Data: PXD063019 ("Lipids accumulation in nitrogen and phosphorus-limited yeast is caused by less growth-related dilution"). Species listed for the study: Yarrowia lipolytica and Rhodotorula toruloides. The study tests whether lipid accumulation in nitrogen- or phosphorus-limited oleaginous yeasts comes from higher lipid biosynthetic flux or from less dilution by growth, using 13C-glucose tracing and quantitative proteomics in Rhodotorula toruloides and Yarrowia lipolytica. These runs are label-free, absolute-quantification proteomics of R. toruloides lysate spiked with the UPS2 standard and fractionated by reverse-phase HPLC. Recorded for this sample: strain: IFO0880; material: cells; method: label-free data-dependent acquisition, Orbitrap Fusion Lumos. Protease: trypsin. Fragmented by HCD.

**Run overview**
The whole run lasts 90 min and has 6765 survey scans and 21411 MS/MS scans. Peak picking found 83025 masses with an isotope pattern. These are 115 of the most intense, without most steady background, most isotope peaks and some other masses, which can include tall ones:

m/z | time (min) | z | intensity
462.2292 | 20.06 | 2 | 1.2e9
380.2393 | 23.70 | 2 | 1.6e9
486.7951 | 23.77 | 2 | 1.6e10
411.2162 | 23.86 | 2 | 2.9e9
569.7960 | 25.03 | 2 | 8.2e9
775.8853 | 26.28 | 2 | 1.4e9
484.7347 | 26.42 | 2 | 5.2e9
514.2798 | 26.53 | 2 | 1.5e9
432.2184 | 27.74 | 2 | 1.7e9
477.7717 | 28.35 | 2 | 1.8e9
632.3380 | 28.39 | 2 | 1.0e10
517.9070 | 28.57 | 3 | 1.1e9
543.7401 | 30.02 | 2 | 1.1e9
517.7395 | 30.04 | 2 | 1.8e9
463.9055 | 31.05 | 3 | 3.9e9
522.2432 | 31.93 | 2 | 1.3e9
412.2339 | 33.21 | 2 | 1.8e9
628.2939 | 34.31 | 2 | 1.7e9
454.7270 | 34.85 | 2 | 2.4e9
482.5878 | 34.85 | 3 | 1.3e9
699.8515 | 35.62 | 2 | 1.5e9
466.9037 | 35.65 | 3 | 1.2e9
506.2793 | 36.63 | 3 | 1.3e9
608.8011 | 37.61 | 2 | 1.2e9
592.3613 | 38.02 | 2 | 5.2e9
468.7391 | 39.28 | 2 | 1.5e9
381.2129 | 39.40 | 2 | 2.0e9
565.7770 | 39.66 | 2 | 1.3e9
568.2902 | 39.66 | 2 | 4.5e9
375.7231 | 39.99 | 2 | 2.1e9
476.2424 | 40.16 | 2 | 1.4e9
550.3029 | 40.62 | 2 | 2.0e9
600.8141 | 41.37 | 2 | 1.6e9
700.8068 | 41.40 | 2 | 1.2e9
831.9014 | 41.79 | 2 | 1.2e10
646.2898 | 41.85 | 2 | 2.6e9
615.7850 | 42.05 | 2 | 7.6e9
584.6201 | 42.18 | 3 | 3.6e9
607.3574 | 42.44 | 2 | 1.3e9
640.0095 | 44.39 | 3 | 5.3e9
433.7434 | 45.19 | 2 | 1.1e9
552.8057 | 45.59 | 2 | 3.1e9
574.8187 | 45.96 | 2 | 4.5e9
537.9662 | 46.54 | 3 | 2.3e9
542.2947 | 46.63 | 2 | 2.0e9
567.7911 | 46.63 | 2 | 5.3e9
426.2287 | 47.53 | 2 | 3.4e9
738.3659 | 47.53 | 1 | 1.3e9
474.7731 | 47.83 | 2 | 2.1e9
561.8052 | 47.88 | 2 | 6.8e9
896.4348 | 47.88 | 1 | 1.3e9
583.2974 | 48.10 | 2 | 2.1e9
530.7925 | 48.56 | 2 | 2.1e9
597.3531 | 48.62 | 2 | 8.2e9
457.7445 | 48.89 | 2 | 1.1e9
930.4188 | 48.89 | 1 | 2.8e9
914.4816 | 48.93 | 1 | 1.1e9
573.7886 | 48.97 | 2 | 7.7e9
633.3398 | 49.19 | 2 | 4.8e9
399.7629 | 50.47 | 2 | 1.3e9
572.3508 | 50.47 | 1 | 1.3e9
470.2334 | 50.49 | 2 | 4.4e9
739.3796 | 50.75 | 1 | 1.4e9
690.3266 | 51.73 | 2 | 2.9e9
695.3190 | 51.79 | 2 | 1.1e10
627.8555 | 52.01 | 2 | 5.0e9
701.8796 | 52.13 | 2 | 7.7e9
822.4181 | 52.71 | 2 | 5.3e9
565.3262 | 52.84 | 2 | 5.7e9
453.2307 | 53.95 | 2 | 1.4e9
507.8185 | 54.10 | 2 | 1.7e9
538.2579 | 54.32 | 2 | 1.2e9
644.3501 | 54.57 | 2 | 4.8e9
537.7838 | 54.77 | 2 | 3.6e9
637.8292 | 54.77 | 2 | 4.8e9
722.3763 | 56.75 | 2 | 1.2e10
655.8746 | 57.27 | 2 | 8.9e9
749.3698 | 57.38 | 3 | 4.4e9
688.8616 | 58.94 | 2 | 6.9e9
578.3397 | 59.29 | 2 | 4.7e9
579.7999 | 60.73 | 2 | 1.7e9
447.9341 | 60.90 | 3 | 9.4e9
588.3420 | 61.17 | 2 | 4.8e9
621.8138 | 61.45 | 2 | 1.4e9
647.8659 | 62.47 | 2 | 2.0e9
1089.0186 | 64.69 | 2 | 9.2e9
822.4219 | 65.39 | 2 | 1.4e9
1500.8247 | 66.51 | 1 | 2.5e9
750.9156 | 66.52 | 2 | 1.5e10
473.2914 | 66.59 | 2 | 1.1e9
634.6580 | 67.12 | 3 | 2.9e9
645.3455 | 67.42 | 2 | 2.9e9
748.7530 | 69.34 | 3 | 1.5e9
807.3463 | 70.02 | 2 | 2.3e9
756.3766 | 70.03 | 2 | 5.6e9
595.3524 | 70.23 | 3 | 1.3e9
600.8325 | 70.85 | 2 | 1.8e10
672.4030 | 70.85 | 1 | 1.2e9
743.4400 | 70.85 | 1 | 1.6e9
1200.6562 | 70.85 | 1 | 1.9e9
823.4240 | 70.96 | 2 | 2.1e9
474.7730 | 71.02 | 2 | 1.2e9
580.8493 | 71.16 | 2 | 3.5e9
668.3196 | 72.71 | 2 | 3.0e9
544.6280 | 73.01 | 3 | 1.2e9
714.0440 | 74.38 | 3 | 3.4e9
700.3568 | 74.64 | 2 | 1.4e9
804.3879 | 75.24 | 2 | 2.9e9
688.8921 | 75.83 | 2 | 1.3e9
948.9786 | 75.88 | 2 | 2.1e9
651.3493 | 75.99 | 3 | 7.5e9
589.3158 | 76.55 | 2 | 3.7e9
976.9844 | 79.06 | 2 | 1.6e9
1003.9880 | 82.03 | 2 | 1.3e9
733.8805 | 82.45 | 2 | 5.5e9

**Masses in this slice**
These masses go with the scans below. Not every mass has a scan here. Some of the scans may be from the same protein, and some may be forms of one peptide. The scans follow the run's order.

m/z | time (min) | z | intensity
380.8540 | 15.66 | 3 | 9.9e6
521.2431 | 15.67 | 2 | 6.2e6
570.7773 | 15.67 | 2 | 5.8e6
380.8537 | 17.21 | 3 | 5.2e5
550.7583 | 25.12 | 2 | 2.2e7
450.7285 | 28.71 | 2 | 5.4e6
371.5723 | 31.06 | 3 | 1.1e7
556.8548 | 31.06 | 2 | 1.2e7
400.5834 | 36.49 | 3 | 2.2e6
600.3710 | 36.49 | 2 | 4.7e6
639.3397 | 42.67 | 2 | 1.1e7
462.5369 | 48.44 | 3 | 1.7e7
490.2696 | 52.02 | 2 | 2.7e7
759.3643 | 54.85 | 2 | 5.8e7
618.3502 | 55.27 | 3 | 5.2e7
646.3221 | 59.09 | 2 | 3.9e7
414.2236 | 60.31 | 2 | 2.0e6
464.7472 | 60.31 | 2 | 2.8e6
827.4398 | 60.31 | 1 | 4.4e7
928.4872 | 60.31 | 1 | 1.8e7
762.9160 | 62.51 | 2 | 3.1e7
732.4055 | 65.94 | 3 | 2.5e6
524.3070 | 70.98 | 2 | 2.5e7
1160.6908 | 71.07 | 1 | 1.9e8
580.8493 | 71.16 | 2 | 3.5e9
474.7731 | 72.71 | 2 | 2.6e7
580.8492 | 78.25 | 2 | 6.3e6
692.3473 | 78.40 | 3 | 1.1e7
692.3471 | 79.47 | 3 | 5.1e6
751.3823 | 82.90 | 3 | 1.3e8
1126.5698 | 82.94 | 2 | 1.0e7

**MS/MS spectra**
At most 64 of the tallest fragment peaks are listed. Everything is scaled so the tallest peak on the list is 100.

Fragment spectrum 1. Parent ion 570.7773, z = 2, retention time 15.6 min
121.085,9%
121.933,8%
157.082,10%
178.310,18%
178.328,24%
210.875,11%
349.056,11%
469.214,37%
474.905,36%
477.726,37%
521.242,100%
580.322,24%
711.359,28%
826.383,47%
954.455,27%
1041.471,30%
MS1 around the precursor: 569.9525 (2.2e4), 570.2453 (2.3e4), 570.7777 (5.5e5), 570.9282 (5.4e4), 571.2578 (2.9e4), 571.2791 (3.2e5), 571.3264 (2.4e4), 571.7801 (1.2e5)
Leading candidate: VSQDMYNRK [confident, 99%]
From: 5-methyltetrahydropteroyltriglutamate--homocysteine S-methyltransferase (AAT19DRAFT_9825, A0A2T0A131)
Peak labels:
521.24,y8(2+)
826.38,y6
469.21,y7-17(2+)
477.73,y7(2+)
1041.47,y8
711.36,y5
954.46,y7
580.32,y4

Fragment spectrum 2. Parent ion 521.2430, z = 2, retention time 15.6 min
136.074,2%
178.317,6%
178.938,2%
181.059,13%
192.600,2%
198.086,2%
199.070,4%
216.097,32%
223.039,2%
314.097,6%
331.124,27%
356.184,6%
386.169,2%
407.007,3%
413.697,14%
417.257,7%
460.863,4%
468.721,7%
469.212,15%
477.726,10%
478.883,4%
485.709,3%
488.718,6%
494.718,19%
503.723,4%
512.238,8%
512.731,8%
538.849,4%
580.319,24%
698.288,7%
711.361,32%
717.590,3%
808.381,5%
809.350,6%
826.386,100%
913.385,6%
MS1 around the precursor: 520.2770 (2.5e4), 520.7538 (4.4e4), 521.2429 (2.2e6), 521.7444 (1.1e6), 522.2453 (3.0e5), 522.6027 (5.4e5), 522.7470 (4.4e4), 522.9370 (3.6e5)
Relative to scan 1, this peptide measures about 99.07 Da lighter. The two peak together, so the shorter may have broken off the longer in the ion source. Recurring here: that scan's y4, y5, y6 and y7(2+).
Leading candidate: SQDMYNRK [confident, 99%]
From: 5-methyltetrahydropteroyltriglutamate--homocysteine S-methyltransferase (AAT19DRAFT_9825, A0A2T0A131)
Peak labels:
826.39,y6
216.10,b2
711.36,y5
331.12,b3
580.32,y4
469.21,y7-17(2+)
413.70,y6(2+)
477.73,y7(2+)
512.24,precursor-18(2+)
512.73,precursor-17(2+)
468.72,y7-18(2+)
417.26,y3
314.10,b3-17
356.18,y5(2+)
808.38,y6-18
199.07,b2-17
198.09,b2-18
136.07,immonium Y

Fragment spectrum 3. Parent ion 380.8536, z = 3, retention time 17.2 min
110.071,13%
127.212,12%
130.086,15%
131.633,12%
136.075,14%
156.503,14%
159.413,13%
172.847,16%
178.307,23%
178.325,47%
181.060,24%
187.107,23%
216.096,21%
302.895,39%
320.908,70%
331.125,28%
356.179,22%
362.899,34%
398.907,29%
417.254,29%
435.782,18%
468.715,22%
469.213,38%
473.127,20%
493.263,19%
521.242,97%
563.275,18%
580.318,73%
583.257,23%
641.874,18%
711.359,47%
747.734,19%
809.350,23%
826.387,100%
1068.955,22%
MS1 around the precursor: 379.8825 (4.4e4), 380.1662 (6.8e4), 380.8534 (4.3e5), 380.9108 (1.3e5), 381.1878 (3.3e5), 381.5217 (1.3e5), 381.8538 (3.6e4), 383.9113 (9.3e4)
The same neutral mass as scan 1, at another charge, but 2 min later. The peaks in common include that scan's y4, y5, y6 and y8(2+).
Leading candidate: VSQDMYNRK [confident, 99%]
From: 5-methyltetrahydropteroyltriglutamate--homocysteine S-methyltransferase (AAT19DRAFT_9825, A0A2T0A131)
Peak labels:
826.39,y6
521.24,y8(2+)
580.32,y4
711.36,y5
469.21,y7-17(2+)
417.25,y3
331.13,int(SQD)
187.11,b2
356.18,y5(2+)
468.72,y7-18(2+)
216.10,int(SQ)
130.09,y1-17
136.08,immonium Y

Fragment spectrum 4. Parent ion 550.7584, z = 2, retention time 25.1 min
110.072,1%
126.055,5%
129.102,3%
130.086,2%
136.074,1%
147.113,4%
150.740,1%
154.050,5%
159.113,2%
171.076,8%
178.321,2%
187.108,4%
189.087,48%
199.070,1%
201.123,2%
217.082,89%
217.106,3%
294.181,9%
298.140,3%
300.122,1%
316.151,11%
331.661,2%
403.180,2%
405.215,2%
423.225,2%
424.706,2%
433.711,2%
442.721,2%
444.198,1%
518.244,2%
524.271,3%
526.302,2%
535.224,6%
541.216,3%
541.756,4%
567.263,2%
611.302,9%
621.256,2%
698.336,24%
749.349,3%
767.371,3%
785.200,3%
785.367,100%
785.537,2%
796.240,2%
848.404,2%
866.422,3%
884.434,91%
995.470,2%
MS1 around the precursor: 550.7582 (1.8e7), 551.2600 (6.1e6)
Leading candidate: SEVSSSTEFK [confident, 99%]
From: 5-methyltetrahydropteroyltriglutamate--homocysteine S-methyltransferase (AAT19DRAFT_9825, A0A2T0A131)
Peak labels:
785.37,y7
884.43,y8
217.08,b2
189.09,a2
698.34,y6
316.15,b3
294.18,y2
611.30,y5
187.11,int(VS)
147.11,y1
541.76,precursor-18(2+)
524.27,y4
866.42,y8-18
129.10,y1-18
298.14,b3-18
442.72,y8(2+)
403.18,b4
995.47,y9-18
423.23,y3
159.11,int(VS-28)
405.22,y3-18
433.71,y8-18(2+)
130.09,y1-17
199.07,b2-18

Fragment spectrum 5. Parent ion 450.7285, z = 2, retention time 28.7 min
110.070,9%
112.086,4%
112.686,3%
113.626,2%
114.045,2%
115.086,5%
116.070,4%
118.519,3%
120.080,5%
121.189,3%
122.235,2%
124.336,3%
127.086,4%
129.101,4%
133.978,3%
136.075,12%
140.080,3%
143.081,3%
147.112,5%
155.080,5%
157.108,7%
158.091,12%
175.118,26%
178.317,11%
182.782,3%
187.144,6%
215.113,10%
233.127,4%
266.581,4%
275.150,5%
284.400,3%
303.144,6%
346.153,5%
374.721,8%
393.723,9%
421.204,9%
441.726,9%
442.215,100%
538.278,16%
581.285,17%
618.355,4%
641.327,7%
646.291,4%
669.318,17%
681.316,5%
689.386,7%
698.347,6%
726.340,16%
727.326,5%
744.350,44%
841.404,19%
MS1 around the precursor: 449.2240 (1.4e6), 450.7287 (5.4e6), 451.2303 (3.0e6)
Leading candidate: RYFAMGR [confident, 99%]
From: 5-methyltetrahydropteroyltriglutamate--homocysteine S-methyltransferase (AAT19DRAFT_9825, A0A2T0A131)
Peak labels:
442.22,precursor-17(2+)
744.35,y6
175.12,y1
669.32,b5
581.29,y5
726.34,b6
538.28,b4
158.09,y1-17
136.08,immonium Y
215.11,y2-17
441.73,precursor-18(2+)
157.11,y1-18
641.33,a5
303.14,b2-17
698.35,a6
346.15,y3-17
120.08,immonium F
727.33,y6-17
112.09,immonium R-17

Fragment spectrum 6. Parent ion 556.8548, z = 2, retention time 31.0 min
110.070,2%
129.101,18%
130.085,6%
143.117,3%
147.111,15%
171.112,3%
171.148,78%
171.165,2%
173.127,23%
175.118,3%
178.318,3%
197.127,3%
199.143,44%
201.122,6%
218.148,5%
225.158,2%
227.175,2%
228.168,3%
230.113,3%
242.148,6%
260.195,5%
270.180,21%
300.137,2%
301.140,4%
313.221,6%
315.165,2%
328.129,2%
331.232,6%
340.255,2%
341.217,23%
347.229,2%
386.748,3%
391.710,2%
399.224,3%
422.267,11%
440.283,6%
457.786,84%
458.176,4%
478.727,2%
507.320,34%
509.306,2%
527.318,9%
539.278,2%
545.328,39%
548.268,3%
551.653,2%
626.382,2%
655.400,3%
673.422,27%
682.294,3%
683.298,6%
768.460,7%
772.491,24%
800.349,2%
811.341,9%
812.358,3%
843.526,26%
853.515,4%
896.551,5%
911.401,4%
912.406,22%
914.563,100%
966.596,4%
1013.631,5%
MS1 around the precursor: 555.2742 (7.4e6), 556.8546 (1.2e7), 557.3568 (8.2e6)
Leading candidate: VVAAVKPTSLK [confident, 99%]
From: 5-methyltetrahydropteroyltriglutamate--homocysteine S-methyltransferase (AAT19DRAFT_9825, A0A2T0A131)
Peak labels:
914.56,y9
457.79,y9(2+)
171.15,a2
199.14,b2
545.33,y5
507.32,y10(2+)
673.42,y6
843.53,y8
772.49,y7
173.13,int(SL-28)
341.22,b4
270.18,b3
129.10,y1-18
147.11,y1
422.27,y8(2+)
527.32,y5-18
130.09,y1-17
242.15,int(VAA)
201.12,int(SL)
440.28,b5
313.22,a4
896.55,y9-18
1013.63,y10
260.20,y2
966.60,b10
853.52,b9
171.11,int(VA)
228.17,int(VK)
386.75,y7(2+)
143.12,int(VA-28)
399.22,int(PTSL)
347.23,y3

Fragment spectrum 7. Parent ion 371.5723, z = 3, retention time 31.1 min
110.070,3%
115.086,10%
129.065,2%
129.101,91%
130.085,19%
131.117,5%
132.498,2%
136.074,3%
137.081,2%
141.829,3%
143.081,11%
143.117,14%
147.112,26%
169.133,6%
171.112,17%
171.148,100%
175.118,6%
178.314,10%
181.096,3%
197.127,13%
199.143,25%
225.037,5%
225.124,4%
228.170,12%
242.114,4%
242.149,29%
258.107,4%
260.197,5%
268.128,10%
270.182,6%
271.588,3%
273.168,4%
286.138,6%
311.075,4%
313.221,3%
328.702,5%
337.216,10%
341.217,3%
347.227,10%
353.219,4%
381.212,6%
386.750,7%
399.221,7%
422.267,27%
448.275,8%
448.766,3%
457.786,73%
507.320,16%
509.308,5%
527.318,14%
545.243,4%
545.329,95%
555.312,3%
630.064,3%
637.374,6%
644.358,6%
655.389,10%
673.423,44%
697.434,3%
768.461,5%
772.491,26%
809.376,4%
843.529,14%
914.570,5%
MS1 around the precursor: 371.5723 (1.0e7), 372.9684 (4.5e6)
The same neutral mass as scan 6, at another charge and at about the same time. Shared peaks include that scan's y6, y7, y7(2+), y8, y8(2+), y9, y9(2+) and y10(2+).
Leading candidate: VVAAVKPTSLK [confident, 99%]
From: 5-methyltetrahydropteroyltriglutamate--homocysteine S-methyltransferase (AAT19DRAFT_9825, A0A2T0A131)
Peak labels:
171.15,a2
545.33,y5
129.10,y1-18
457.79,y9(2+)
673.42,y6
242.15,int(VAA)
422.27,y8(2+)
147.11,y1
772.49,y7
199.14,b2
130.09,y1-17
171.11,int(VA)
507.32,y10(2+)
843.53,y8
527.32,y5-18
143.12,int(VA-28)
228.17,int(VK)
143.08,int(AA)
337.22,y6(2+)
347.23,y3
115.09,int(AA-28)
268.13,int(PTS-18)
448.28,y4
399.22,int(PTSL)
386.75,y7(2+)
286.14,int(PTS)
270.18,b3
260.20,y2
328.70,y6-17(2+)
914.57,y9
273.17,y5(2+)
313.22,a4
341.22,b4

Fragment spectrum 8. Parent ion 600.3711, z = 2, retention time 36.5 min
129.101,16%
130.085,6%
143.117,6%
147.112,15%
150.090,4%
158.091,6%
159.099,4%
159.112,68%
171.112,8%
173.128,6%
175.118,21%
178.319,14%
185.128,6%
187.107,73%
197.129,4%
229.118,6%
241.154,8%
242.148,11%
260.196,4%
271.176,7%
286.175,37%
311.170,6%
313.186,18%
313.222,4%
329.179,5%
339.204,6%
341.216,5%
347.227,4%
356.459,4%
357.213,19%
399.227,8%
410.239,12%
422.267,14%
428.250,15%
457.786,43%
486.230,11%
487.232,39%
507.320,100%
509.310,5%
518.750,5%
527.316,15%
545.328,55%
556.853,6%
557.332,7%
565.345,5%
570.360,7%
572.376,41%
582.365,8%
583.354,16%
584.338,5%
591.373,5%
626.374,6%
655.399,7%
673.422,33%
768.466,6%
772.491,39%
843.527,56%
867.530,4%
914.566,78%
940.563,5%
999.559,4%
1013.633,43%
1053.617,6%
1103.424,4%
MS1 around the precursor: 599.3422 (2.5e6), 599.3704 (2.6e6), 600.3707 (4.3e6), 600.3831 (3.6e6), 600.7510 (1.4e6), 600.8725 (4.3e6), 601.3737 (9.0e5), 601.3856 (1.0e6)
Against scan 7, the neutral mass is about 87.03 Da heavier. The peaks in common include scan 7's y5, y6, y7, y8, y8(2+), y9, y9(2+) and y10(2+). Moved by the same mass: that scan's b2 to 286.18 (b3 here), b3 to 357.21 (b4 here), b4 to 428.25 (b5 here).
Leading candidate: SVVAAVKPTSLK [confident, 99%]
From: 5-methyltetrahydropteroyltriglutamate--homocysteine S-methyltransferase (AAT19DRAFT_9825, A0A2T0A131)
Peak labels:
507.32,y10(2+)
914.57,y9
187.11,b2
159.11,a2
843.53,y8
545.33,y5
457.79,y9(2+)
1013.63,y10
772.49,y7
286.18,b3
673.42,y6
357.21,b4
129.10,y1-18
147.11,y1
527.32,b6
428.25,b5
422.27,y8(2+)
410.24,b5-18
242.15,int(VAA)
171.11,int(VA)
143.12,int(VA-28)
556.85,y11(2+)
130.09,y1-17
339.20,b4-18
509.31,b6-18
341.22,int(VVAA)
347.23,y3
260.20,y2

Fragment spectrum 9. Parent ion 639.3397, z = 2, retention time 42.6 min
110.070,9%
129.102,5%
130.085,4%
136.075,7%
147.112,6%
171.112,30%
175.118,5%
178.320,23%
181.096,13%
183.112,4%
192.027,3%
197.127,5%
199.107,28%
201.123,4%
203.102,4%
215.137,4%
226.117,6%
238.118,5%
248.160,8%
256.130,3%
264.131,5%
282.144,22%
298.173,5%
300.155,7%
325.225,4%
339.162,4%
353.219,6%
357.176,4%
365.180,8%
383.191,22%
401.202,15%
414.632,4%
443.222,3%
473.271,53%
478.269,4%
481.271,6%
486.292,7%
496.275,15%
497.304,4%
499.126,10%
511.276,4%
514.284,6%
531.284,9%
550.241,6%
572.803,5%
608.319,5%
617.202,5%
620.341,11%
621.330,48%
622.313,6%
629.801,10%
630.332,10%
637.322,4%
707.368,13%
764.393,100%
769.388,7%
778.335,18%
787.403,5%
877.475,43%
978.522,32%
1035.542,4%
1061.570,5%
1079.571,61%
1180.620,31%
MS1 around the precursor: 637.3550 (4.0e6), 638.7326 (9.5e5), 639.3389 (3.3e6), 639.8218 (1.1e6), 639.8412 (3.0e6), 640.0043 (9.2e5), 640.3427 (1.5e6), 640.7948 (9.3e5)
Leading candidate: PTTTIGSFPQTK [confident, 99%]
From: 5-methyltetrahydropteroyltriglutamate--homocysteine S-methyltransferase (AAT19DRAFT_9825, A0A2T0A131)
Peak labels:
764.39,y7
1079.57,y10
473.27,y4
877.48,y8
978.52,y9
1180.62,y11
171.11,a2
199.11,b2
383.19,b4-18
282.14,b3-18
401.20,b4
496.28,b5-18
181.10,b2-18
707.37,y6
620.34,y5
630.33,precursor-18(2+)
531.28,y10-18(2+)
248.16,y2
300.16,b3
486.29,a5
514.28,b5
147.11,y1
226.12,int(PQ)
787.40,b8-18
197.13,int(TI-18)
129.10,y1-18
203.10,int(TT)
130.09,y1-17
215.14,int(TI)

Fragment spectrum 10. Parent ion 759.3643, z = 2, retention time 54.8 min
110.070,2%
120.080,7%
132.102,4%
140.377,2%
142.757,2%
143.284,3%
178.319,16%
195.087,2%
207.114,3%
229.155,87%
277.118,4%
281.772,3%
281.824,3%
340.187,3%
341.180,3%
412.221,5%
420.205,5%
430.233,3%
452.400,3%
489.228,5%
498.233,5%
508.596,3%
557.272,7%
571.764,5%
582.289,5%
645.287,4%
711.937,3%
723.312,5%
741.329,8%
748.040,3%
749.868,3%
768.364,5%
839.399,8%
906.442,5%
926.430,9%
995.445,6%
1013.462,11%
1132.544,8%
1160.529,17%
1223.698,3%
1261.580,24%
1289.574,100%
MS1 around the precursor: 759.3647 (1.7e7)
Leading candidate: VGRDEPNASSFEPL [confident, 99%]
From: 5-methyltetrahydropteroyltriglutamate--homocysteine S-methyltransferase (AAT19DRAFT_9825, A0A2T0A131)
Peak labels:
1289.57,b12
229.16,y2
1261.58,a12
1160.53,b11
1013.46,b10
926.43,b9
1132.54,a11
839.40,b8
557.27,b5
120.08,immonium F
995.45,b10-18
571.76,b11-18(2+)
498.23,b10-18(2+)
420.21,b8(2+)
768.36,b7
277.12,int(FE)
132.10,y1
645.29,b12(2+)
340.19,y3-18

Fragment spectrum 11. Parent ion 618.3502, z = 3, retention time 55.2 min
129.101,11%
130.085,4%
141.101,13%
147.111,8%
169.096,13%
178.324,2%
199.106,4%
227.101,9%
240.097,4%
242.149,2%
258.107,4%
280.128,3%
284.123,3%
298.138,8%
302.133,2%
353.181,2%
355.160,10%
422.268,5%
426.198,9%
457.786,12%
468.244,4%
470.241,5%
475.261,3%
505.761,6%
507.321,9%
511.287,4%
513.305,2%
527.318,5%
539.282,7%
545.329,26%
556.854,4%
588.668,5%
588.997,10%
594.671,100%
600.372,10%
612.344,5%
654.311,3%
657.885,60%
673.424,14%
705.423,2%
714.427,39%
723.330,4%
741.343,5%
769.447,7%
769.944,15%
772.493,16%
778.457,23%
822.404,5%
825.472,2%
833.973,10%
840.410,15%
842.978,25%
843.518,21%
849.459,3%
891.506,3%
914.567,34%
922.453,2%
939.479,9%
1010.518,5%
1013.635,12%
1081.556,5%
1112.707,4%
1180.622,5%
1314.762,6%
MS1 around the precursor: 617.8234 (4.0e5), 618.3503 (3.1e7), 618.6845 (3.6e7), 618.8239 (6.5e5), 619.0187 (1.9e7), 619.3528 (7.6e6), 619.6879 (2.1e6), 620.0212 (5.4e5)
Against scan 8, the neutral mass is about 653.30 Da heavier. The peaks in common include scan 8's y6, y7, y8(2+), y9, y9(2+), y10, y10(2+) and y11(2+). Shifted by that mass: that scan's b2 to 840.41 (b8 here), b3 to 939.48 (b9 here), b4 to 1010.52 (b10 here), b5 to 1081.56 (b11 here), b6 to 1180.62 (b12 here).
Leading candidate: APEQLDSVVAAVKPTSLK [confident, 99%]
From: 5-methyltetrahydropteroyltriglutamate--homocysteine S-methyltransferase (AAT19DRAFT_9825, A0A2T0A131)
Peak labels:
594.67,y17(3+)
657.89,y13(2+)
714.43,y14(2+)
914.57,y9
545.33,y5
842.98,y16(2+)
778.46,y15(2+)
772.49,y7
840.41,b8
769.94,y15-17(2+)
673.42,y6
141.10,a2
169.10,b2
1013.64,y10
457.79,y9(2+)
129.10,y1-18
355.16,int(PEQ)
833.97,y16-18(2+)
600.37,y12(2+)
227.10,int(PE)
426.20,b4
507.32,y10(2+)
939.48,b9
298.14,b3
147.11,y1
539.28,b5
769.45,y15-18(2+)
1314.76,y13
612.34,precursor-18(3+)
1010.52,b10
527.32,y5-18
1180.62,b12
422.27,y8(2+)
1081.56,b11
822.40,b8-18
741.34,b7
240.10,int(EQ-18)
556.85,y11(2+)
258.11,int(EQ)
130.09,y1-17
511.29,a5
468.24,int(PEQL)
723.33,b7-18
199.11,int(PT)
1112.71,y11
891.51,y17(2+)
654.31,b6
284.12,int(DSV-18)
280.13,b3-18
242.15,int(QL)
922.45,b9-17
705.42,y14-18(2+)
302.13,int(DSV)

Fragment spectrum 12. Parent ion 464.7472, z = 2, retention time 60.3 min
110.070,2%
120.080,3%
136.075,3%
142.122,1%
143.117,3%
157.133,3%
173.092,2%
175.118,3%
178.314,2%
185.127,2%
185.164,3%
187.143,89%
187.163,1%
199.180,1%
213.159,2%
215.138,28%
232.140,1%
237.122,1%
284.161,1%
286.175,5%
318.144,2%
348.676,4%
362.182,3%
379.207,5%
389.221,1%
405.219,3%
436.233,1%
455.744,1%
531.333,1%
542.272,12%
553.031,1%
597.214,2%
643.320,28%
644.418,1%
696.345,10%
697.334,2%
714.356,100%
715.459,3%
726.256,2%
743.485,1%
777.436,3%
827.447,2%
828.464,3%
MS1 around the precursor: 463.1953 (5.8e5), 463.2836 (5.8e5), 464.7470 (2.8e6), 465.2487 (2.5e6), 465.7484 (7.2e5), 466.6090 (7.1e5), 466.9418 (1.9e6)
Leading candidate: TLATYFGR [confident, 99%]
From: 5-methyltetrahydropteroyltriglutamate--homocysteine S-methyltransferase (AAT19DRAFT_9825, A0A2T0A131)
Peak labels:
714.36,y6
187.14,a2
643.32,y5
215.14,b2
542.27,y4
696.35,y6-18
379.21,y3
286.18,b3
348.68,y6-18(2+)
175.12,y1
136.08,immonium Y
405.22,y7-18(2+)
120.08,immonium F
157.13,int(LA-28)
362.18,y3-17
827.45,y7
185.13,int(LA)
173.09,int(AT)
697.33,y6-17
232.14,y2
455.74,precursor-18(2+)

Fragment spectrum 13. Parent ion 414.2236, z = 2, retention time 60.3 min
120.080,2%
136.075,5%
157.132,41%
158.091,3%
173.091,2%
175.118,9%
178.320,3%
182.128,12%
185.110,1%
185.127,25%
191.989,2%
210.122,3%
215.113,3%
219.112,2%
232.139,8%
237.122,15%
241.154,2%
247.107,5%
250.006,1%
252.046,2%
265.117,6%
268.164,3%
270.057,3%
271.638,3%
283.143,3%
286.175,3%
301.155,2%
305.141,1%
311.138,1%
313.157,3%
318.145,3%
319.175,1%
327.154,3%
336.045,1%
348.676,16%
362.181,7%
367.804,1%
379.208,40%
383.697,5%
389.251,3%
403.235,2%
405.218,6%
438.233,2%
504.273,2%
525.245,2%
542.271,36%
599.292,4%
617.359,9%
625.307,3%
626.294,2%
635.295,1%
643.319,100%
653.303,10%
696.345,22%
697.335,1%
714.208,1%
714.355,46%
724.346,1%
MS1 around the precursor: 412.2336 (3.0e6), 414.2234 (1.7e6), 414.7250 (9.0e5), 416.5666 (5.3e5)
Compared with scan 12, the neutral mass is about 101.05 Da lighter. The two peak together, so the shorter may have broken off the longer in the ion source. Recurring here: that scan's y1, y2, y3, y4, y5 and y6. Moved by the same mass: that scan's b3 to 185.13 (b2 here).
Leading candidate: LATYFGR [confident, 99%]
From: 5-methyltetrahydropteroyltriglutamate--homocysteine S-methyltransferase (AAT19DRAFT_9825, A0A2T0A131)
Peak labels:
643.32,y5
714.36,y6
157.13,a2
379.21,y3
542.27,y4
185.13,b2
696.35,y6-18
348.68,y6-18(2+)
237.12,int(TY-28)
175.12,y1
232.14,y2
362.18,y3-17
405.22,precursor-18(2+)
265.12,int(TY)
136.08,immonium Y
247.11,int(TY-18)
286.18,b3
313.16,y5-18(2+)
158.09,y1-17
268.16,b3-18
215.11,y2-17
271.64,y4(2+)
283.14,int(YF-28)
625.31,y5-18
120.08,immonium F
626.29,y5-17
173.09,int(AT)
525.25,y4-17
697.34,y6-17
311.14,int(YF)

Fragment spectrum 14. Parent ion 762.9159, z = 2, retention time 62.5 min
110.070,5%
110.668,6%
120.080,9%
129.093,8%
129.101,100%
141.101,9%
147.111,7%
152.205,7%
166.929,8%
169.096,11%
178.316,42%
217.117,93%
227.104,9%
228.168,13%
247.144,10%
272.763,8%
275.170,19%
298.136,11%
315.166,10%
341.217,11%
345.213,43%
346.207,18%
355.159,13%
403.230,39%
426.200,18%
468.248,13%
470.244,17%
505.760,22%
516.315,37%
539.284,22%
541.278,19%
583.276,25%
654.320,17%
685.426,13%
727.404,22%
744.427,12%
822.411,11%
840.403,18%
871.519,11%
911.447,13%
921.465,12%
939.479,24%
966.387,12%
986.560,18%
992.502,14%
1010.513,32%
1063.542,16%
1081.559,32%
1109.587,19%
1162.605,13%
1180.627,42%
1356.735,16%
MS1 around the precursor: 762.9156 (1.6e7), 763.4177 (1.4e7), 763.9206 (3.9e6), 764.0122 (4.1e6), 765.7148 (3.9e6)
Relative to scan 11, the neutral mass is about 328.21 Da lighter. Recurring here: that scan's b4, b5, b6, b8, b9, b10, b11 and b12. Moved by the same mass, divided by the ion's charge: that scan's y5 to 217.12 (y2 here), y6 to 345.21 (y3 here), y10 to 685.43 (y7 here), y13 to 986.56 (y10 here), y17(2+) to 727.40 (y14(2+) here).
Leading candidate: APEQLDSVVAAVKPT [confident, 99%]
From: 5-methyltetrahydropteroyltriglutamate--homocysteine S-methyltransferase (AAT19DRAFT_9825, A0A2T0A131)
Peak labels:
217.12,y2
345.21,y3
1180.63,b12
1081.56,b11
1010.51,b10
583.28,int(PEQLD)
939.48,b9
727.40,y14(2+)
539.28,b5
986.56,y10
840.40,b8
426.20,b4
654.32,b6
1356.74,y13
1063.54,b11-18
992.50,b10-18
355.16,int(PEQ)
468.25,int(PEQL)
1162.61,b12-18
685.43,y7
921.47,b9-18
169.10,b2
871.52,y9
298.14,b3
341.22,int(VVAA)
822.41,b8-18
141.10,a2
227.10,int(PE)

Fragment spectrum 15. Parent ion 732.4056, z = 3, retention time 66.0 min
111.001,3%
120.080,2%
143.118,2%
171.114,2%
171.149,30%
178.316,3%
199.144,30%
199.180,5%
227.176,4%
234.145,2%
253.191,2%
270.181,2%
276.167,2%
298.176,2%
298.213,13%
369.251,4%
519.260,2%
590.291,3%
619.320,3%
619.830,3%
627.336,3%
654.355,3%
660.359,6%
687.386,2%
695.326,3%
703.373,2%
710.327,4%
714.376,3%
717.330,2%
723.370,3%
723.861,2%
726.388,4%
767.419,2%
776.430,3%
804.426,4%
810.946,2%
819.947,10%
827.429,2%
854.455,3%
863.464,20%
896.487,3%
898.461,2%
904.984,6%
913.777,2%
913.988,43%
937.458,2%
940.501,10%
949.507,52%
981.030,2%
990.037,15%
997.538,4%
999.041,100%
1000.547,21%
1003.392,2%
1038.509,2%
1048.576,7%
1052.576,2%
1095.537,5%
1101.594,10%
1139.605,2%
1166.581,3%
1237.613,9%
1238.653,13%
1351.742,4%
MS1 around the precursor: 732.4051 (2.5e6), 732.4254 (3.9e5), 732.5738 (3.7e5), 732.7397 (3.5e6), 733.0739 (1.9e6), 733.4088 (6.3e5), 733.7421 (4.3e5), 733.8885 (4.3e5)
Leading candidate: VVVATSSSLLHTPVTLANETR [confident, 99%]
From: 5-methyltetrahydropteroyltriglutamate--homocysteine S-methyltransferase (AAT19DRAFT_9825, A0A2T0A131)
Peak labels:
999.04,y19(2+)
949.51,y18(2+)
913.99,y17(2+)
171.15,a2
199.14,b2
1000.55,y9
863.46,y16(2+)
990.04,y19-18(2+)
1238.65,y11
298.21,b3
1101.59,y10
940.50,y18-18(2+)
819.95,y15(2+)
1048.58,y20(2+)
904.98,y17-18(2+)
199.18,int(LL-28)
804.43,y7
369.25,b4
1351.74,y12
227.18,int(LL)
619.83,y11(2+)
776.43,y14(2+)
590.29,y5
854.46,y16-18(2+)
810.95,y15-18(2+)
143.12,int(VA-28)
703.37,y6
171.11,int(VA)
519.26,y4
767.42,y14-18(2+)
276.17,y2
270.18,int(VVA)
298.18,int(TPV)

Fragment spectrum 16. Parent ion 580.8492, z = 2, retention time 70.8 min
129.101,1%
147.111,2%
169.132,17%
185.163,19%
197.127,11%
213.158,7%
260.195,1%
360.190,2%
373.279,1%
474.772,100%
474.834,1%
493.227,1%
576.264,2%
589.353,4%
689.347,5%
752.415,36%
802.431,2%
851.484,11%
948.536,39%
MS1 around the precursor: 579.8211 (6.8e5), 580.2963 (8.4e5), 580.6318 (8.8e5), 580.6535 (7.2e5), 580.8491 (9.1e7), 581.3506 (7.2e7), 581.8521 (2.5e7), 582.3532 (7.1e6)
Leading candidate: LVPVYSELLK [confident, 99%]
From: 5-methyltetrahydropteroyltriglutamate--homocysteine S-methyltransferase (AAT19DRAFT_9825, A0A2T0A131)
Peak labels:
474.77,y8(2+)
948.54,y8
752.42,y6
185.16,a2
169.13,int(VP-28)
197.13,int(VP)
851.48,y7
213.16,b2
689.35,int(PVYSEL)
589.35,y5
147.11,y1
576.26,int(PVYSE)
360.19,int(PVY)
260.20,y2
493.23,int(YSEL)
129.10,y1-18
373.28,y3

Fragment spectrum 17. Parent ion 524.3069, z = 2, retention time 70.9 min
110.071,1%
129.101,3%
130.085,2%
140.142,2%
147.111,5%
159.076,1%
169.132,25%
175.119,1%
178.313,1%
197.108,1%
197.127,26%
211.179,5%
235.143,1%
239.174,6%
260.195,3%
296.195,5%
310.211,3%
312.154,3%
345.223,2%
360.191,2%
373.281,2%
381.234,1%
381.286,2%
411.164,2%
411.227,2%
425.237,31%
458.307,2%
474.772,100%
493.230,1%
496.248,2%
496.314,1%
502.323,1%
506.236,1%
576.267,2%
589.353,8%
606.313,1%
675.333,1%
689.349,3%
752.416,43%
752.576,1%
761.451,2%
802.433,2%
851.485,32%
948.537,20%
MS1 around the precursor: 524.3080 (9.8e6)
Compared with scan 16, this peptide measures about 113.08 Da lighter. Recurring here: scan 16's y1, y2, y3, y5, y6, y7, y8 and y8(2+).
Leading candidate: VPVYSELLK [confident, 99%]
From: 5-methyltetrahydropteroyltriglutamate--homocysteine S-methyltransferase (AAT19DRAFT_9825, A0A2T0A131)
Peak labels:
474.77,y8(2+)
752.42,y6
851.49,y7
197.13,b2
169.13,a2
948.54,y8
589.35,y5
296.20,b3
147.11,y1
689.35,int(PVYSEL)
129.10,y1-18
260.20,y2
130.09,y1-17
576.27,int(PVYSE)
360.19,int(PVY)
373.28,y3
493.23,int(YSEL)
502.32,y4
675.33,b6

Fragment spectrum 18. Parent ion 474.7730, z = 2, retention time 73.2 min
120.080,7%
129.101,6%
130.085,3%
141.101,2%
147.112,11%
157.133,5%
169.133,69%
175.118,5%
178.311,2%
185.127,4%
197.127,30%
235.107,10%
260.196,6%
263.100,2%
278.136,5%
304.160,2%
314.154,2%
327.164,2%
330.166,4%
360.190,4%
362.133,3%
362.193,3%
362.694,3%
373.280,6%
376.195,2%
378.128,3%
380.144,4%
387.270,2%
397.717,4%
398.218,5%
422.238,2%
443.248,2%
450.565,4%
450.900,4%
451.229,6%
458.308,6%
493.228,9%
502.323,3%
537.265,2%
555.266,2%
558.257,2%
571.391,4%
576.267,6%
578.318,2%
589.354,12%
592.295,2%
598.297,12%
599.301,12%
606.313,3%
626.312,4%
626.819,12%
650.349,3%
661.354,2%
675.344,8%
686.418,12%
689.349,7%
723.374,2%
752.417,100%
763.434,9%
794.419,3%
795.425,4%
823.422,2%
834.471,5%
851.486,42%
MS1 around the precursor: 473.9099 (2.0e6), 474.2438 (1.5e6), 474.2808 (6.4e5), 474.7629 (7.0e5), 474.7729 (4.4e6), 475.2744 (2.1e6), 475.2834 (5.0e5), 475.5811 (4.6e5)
Against scan 17, the neutral mass is about 99.07 Da lighter. Recurring here: that scan's y1, y2, y3, y4, y5, y6 and y7. Shifted by that mass: that scan's b3 to 197.13 (b2 here), b6 to 576.27 (b5 here).
Leading candidate: PVYSELLK [confident, 99%]
From: 5-methyltetrahydropteroyltriglutamate--homocysteine S-methyltransferase (AAT19DRAFT_9825, A0A2T0A131)
Peak labels:
752.42,y6
169.13,a2
851.49,y7
197.13,b2
589.35,y5
147.11,y1
493.23,int(YSEL)
689.35,b6
260.20,y2
576.27,b5
373.28,y3
129.10,y1-18
330.17,int(SEL)
380.14,int(YSE)
360.19,b3
130.09,y1-17
502.32,y4
362.13,int(YSE-18)
661.35,a6
443.25,int(SELL)
558.26,b5-18

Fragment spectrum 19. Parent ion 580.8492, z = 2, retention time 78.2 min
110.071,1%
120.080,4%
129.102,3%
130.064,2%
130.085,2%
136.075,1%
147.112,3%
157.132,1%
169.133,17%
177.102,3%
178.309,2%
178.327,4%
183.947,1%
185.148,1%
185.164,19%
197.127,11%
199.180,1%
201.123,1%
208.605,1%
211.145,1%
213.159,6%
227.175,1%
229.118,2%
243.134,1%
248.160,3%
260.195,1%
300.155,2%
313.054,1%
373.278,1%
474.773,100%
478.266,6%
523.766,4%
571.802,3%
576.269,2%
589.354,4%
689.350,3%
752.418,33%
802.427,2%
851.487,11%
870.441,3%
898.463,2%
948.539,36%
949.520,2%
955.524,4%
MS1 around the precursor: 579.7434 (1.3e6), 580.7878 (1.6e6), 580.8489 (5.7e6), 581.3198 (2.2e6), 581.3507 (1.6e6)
Same precursor as scan 16, but 7 min later. Recurring here: scan 16's y1, y2, y3, y5, y6, y7, y8 and y8(2+).
Leading candidate: LVPVYSELLK [confident, 99%]
From: 5-methyltetrahydropteroyltriglutamate--homocysteine S-methyltransferase (AAT19DRAFT_9825, A0A2T0A131)
Peak labels:
474.77,y8(2+)
948.54,y8
752.42,y6
185.16,a2
169.13,int(VP-28)
851.49,y7
197.13,int(VP)
213.16,b2
589.35,y5
147.11,y1
129.10,y1-18
689.35,int(PVYSEL)
130.09,y1-17
373.28,y3
227.18,int(LL)
199.18,int(LL-28)
260.20,y2
136.08,immonium Y
243.13,int(EL)

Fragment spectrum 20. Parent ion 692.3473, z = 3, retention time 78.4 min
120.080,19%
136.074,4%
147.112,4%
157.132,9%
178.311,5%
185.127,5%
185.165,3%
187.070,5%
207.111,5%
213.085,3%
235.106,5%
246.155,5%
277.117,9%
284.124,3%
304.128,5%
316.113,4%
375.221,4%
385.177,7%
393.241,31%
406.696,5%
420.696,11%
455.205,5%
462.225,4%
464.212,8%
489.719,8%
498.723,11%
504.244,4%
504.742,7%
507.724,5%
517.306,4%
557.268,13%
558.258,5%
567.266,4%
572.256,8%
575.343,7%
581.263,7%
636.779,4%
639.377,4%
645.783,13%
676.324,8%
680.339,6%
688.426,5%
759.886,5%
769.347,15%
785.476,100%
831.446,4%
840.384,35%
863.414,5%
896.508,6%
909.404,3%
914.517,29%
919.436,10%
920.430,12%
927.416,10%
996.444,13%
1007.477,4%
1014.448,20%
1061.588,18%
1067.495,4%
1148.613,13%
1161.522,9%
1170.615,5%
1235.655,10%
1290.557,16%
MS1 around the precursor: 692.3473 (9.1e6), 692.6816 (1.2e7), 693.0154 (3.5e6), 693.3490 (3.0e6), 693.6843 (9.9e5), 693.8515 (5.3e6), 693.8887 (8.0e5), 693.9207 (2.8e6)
Leading candidate: VGRDEPN(deam)ASSFEPLSLLDK [confident, 98%]
From: 5-methyltetrahydropteroyltriglutamate--homocysteine S-methyltransferase (AAT19DRAFT_9825, A0A2T0A131)
Peak labels:
785.48,y7
840.38,b8
393.24,y7(2+)
914.52,y8
1014.45,b10
120.08,immonium F
1061.59,y9
1290.56,b12
769.35,b7
557.27,b5
645.78,b12(2+)
996.44,b10-18
1148.61,y10
498.72,b10-18(2+)
420.70,b8(2+)
927.42,b9
1235.66,y11
277.12,int(FE)
1161.52,b11
572.26,b11-18(2+)
464.21,b9(2+)
581.26,b11(2+)
385.18,b7(2+)
575.34,y5
896.51,y8-18
688.43,y6
207.11,int(SF-28)
759.89,y14(2+)
455.21,b9-18(2+)
507.72,b10(2+)
187.07,int(N(deam)A)
235.11,int(SF)
375.22,y3
147.11,y1
636.78,b12-18(2+)
909.40,b9-18
284.12,int(PN(deam)A)
213.09,int(PN(deam))

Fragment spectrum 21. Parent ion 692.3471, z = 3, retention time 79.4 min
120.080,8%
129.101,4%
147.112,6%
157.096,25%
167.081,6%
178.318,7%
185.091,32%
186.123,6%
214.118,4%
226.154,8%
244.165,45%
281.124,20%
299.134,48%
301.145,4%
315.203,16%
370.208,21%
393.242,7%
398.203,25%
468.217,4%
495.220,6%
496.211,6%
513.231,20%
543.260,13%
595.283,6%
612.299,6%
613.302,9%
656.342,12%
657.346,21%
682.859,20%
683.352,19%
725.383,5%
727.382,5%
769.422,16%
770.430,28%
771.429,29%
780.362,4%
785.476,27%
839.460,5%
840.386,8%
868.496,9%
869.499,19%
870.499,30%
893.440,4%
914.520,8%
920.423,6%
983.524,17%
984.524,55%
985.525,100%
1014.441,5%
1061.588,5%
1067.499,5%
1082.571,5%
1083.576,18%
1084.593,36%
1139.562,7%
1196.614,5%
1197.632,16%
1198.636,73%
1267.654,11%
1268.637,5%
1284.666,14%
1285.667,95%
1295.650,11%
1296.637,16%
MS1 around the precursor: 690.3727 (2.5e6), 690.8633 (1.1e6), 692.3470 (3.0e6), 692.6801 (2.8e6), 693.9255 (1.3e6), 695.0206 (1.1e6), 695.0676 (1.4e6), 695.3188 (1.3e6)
Same precursor as scan 20. Shared peaks include that scan's b8, b10, y1, y7, y7(2+), y8 and y9.
Leading candidate: VGRDEPN(deam)ASSFEPLSLLDK [tentative, 55%] / VGR(cit)DEPNASSFEPLSLLDK [doubtful, 10%]
From: 5-methyltetrahydropteroyltriglutamate--homocysteine S-methyltransferase (AAT19DRAFT_9825, A0A2T0A131), if the peptide is right
Peak labels for the first candidate:
785.48,y7
157.10,b2
120.08,immonium F
840.39,b8
914.52,y8
393.24,y7(2+)
147.11,y1
1014.44,b10
1061.59,y9
129.10,a2

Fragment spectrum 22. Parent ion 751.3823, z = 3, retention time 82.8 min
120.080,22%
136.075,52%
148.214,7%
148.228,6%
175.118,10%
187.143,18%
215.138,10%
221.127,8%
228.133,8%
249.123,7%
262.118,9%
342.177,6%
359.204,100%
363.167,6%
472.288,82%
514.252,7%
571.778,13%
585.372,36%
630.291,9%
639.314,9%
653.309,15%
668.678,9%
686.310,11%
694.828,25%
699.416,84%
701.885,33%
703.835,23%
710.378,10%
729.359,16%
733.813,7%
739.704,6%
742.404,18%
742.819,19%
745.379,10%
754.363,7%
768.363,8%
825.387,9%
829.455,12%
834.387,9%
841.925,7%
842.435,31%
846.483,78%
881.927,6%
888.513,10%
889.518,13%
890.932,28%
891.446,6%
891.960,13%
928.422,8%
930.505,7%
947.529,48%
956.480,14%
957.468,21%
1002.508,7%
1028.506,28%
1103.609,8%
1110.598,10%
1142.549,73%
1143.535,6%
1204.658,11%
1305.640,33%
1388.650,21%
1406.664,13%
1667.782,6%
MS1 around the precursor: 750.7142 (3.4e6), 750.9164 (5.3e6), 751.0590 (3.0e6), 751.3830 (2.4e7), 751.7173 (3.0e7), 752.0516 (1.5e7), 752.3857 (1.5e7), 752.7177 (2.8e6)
Leading candidate: TLYDHVLDANYTFNIIPSR [confident, 99%]
From: 5-methyltetrahydropteroyltriglutamate--homocysteine S-methyltransferase (AAT19DRAFT_9825, A0A2T0A131)
Peak labels:
359.20,y3
699.42,y6
472.29,y4
846.48,y7
1142.55,b10
136.08,immonium Y
947.53,y8
585.37,y5
842.44,b7
890.93,b15(2+)
1028.51,b9
694.83,b12-18(2+)
703.84,b12(2+)
120.08,immonium F
1388.65,b12-18
957.47,b8
187.14,a2
729.36,b6
653.31,b11(2+)
571.78,b10(2+)
1406.66,b12
829.46,y7-17
215.14,b2
1110.60,y9
745.38,precursor-18(3+)
175.12,y1
262.12,int(FN)
834.39,b14(2+)
825.39,b14-18(2+)
630.29,b5
768.36,b13-18(2+)
228.13,y4-17(2+)
221.13,int(TF-28)
930.51,y8-17
249.12,int(TF)
881.93,b15-18(2+)
342.18,y3-17
1667.78,b14
363.17,int(TFN)

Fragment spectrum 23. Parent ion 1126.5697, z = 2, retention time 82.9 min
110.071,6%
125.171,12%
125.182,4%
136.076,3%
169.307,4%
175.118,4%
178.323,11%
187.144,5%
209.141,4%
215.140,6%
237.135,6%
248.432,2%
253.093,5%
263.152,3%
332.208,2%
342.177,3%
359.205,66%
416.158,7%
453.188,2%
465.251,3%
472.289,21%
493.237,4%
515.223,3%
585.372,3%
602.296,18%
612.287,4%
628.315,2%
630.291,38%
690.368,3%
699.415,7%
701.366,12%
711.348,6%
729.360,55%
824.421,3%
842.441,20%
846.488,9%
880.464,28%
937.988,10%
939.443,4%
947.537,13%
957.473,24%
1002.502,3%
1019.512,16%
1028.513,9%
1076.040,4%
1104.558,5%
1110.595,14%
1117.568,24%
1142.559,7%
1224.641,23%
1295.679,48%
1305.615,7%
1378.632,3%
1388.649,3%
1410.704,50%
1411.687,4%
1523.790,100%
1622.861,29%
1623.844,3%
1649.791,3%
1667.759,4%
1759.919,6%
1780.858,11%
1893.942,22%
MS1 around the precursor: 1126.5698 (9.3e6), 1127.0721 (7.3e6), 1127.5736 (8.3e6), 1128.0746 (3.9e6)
The same neutral mass as scan 22, in a different charge state and at about the same time. The peaks in common include scan 22's y1, y3, y4, y5, y6, y7, y8 and y9.
Leading candidate: TLYDHVLDANYTFNIIPSR [confident, 99%]
From: 5-methyltetrahydropteroyltriglutamate--homocysteine S-methyltransferase (AAT19DRAFT_9825, A0A2T0A131)
Peak labels:
1523.79,y13
359.21,y3
729.36,b6
1410.70,y12
1295.68,y11
630.29,b5
1622.86,y14
880.46,y15(2+)
1117.57,precursor-18(2+)
957.47,b8
1224.64,y10
1893.94,b16
472.29,y4
842.44,b7
602.30,a5
1019.51,y17(2+)
1110.60,y9
947.54,y8
701.37,a6
1780.86,b15
1028.51,b9
846.49,y7
1142.56,b10
416.16,int(YDH)
1305.62,b11
699.42,y6
711.35,b6-18
110.07,immonium H
237.14,int(HV)
1759.92,y15
215.14,b2
187.14,a2
253.09,int(DH)
493.24,b4
175.12,y1
1667.76,b14
209.14,int(HV-28)
1076.04,y18(2+)
612.29,b5-18
1388.65,b12-18
342.18,y3-17
585.37,y5
136.08,immonium Y
515.22,int(YDHV)

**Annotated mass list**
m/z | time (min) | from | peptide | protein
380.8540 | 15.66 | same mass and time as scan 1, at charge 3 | VSQDMYNRK | 5-methyltetrahydropteroyltriglutamate--homocysteine S-methyltransferase (A0A2T0A131)
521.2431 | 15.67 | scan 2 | SQDMYNRK | 5-methyltetrahydropteroyltriglutamate--homocysteine S-methyltransferase (A0A2T0A131)
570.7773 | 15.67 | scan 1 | VSQDMYNRK | 5-methyltetrahydropteroyltriglutamate--homocysteine S-methyltransferase (A0A2T0A131)
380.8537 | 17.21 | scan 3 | VSQDMYNRK | 5-methyltetrahydropteroyltriglutamate--homocysteine S-methyltransferase (A0A2T0A131)
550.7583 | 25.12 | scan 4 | SEVSSSTEFK | 5-methyltetrahydropteroyltriglutamate--homocysteine S-methyltransferase (A0A2T0A131)
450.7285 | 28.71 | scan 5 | RYFAMGR | 5-methyltetrahydropteroyltriglutamate--homocysteine S-methyltransferase (A0A2T0A131)
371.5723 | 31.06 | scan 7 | VVAAVKPTSLK | 5-methyltetrahydropteroyltriglutamate--homocysteine S-methyltransferase (A0A2T0A131)
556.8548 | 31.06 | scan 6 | VVAAVKPTSLK | 5-methyltetrahydropteroyltriglutamate--homocysteine S-methyltransferase (A0A2T0A131)
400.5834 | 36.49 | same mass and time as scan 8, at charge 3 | SVVAAVKPTSLK | 5-methyltetrahydropteroyltriglutamate--homocysteine S-methyltransferase (A0A2T0A131)
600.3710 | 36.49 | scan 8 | SVVAAVKPTSLK | 5-methyltetrahydropteroyltriglutamate--homocysteine S-methyltransferase (A0A2T0A131)
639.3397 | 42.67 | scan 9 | PTTTIGSFPQTK | 5-methyltetrahydropteroyltriglutamate--homocysteine S-methyltransferase (A0A2T0A131)
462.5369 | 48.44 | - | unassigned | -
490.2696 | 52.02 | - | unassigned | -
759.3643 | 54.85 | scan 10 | VGRDEPNASSFEPL | 5-methyltetrahydropteroyltriglutamate--homocysteine S-methyltransferase (A0A2T0A131)
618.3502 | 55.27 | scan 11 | APEQLDSVVAAVKPTSLK | 5-methyltetrahydropteroyltriglutamate--homocysteine S-methyltransferase (A0A2T0A131)
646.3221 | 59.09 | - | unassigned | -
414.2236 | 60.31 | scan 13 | LATYFGR | 5-methyltetrahydropteroyltriglutamate--homocysteine S-methyltransferase (A0A2T0A131)
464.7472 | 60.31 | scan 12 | TLATYFGR | 5-methyltetrahydropteroyltriglutamate--homocysteine S-methyltransferase (A0A2T0A131)
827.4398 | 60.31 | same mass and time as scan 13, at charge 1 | LATYFGR | 5-methyltetrahydropteroyltriglutamate--homocysteine S-methyltransferase (A0A2T0A131)
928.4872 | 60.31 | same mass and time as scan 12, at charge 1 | TLATYFGR | 5-methyltetrahydropteroyltriglutamate--homocysteine S-methyltransferase (A0A2T0A131)
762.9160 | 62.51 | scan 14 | APEQLDSVVAAVKPT | 5-methyltetrahydropteroyltriglutamate--homocysteine S-methyltransferase (A0A2T0A131)
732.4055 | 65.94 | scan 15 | VVVATSSSLLHTPVTLANETR | 5-methyltetrahydropteroyltriglutamate--homocysteine S-methyltransferase (A0A2T0A131)
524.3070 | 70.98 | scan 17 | VPVYSELLK | 5-methyltetrahydropteroyltriglutamate--homocysteine S-methyltransferase (A0A2T0A131)
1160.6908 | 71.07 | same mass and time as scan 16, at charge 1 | LVPVYSELLK | 5-methyltetrahydropteroyltriglutamate--homocysteine S-methyltransferase (A0A2T0A131)
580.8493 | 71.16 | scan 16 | LVPVYSELLK | 5-methyltetrahydropteroyltriglutamate--homocysteine S-methyltransferase (A0A2T0A131)
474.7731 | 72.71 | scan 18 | PVYSELLK | 5-methyltetrahydropteroyltriglutamate--homocysteine S-methyltransferase (A0A2T0A131)
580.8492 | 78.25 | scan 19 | LVPVYSELLK | 5-methyltetrahydropteroyltriglutamate--homocysteine S-methyltransferase (A0A2T0A131)
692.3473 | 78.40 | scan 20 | VGRDEPN(deam)ASSFEPLSLLDK | 5-methyltetrahydropteroyltriglutamate--homocysteine S-methyltransferase (A0A2T0A131)
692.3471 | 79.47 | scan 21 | VGRDEPN(deam)ASSFEPLSLLDK (uncertain) | 5-methyltetrahydropteroyltriglutamate--homocysteine S-methyltransferase (A0A2T0A131), if the peptide is right
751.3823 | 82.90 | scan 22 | TLYDHVLDANYTFNIIPSR | 5-methyltetrahydropteroyltriglutamate--homocysteine S-methyltransferase (A0A2T0A131)
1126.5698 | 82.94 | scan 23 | TLYDHVLDANYTFNIIPSR | 5-methyltetrahydropteroyltriglutamate--homocysteine S-methyltransferase (A0A2T0A131)

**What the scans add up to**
- Scans 1, 2, 3, 4, 5, 6, 7, 8, 9, 10, 11, 12, 13, 14, 15, 16, 17, 18, 19, 20, 22 and 23: 18 peptides of 5-methyltetrahydropteroyltriglutamate--homocysteine S-methyltransferase (AAT19DRAFT_9825, A0A2T0A131). These scans cover residues 64-82, 93-99, 126-135, 171-199, 245-252, 275-292, 327-347, 410-418 and 438-449 of its 767 residues. Scan 21 may belong here too.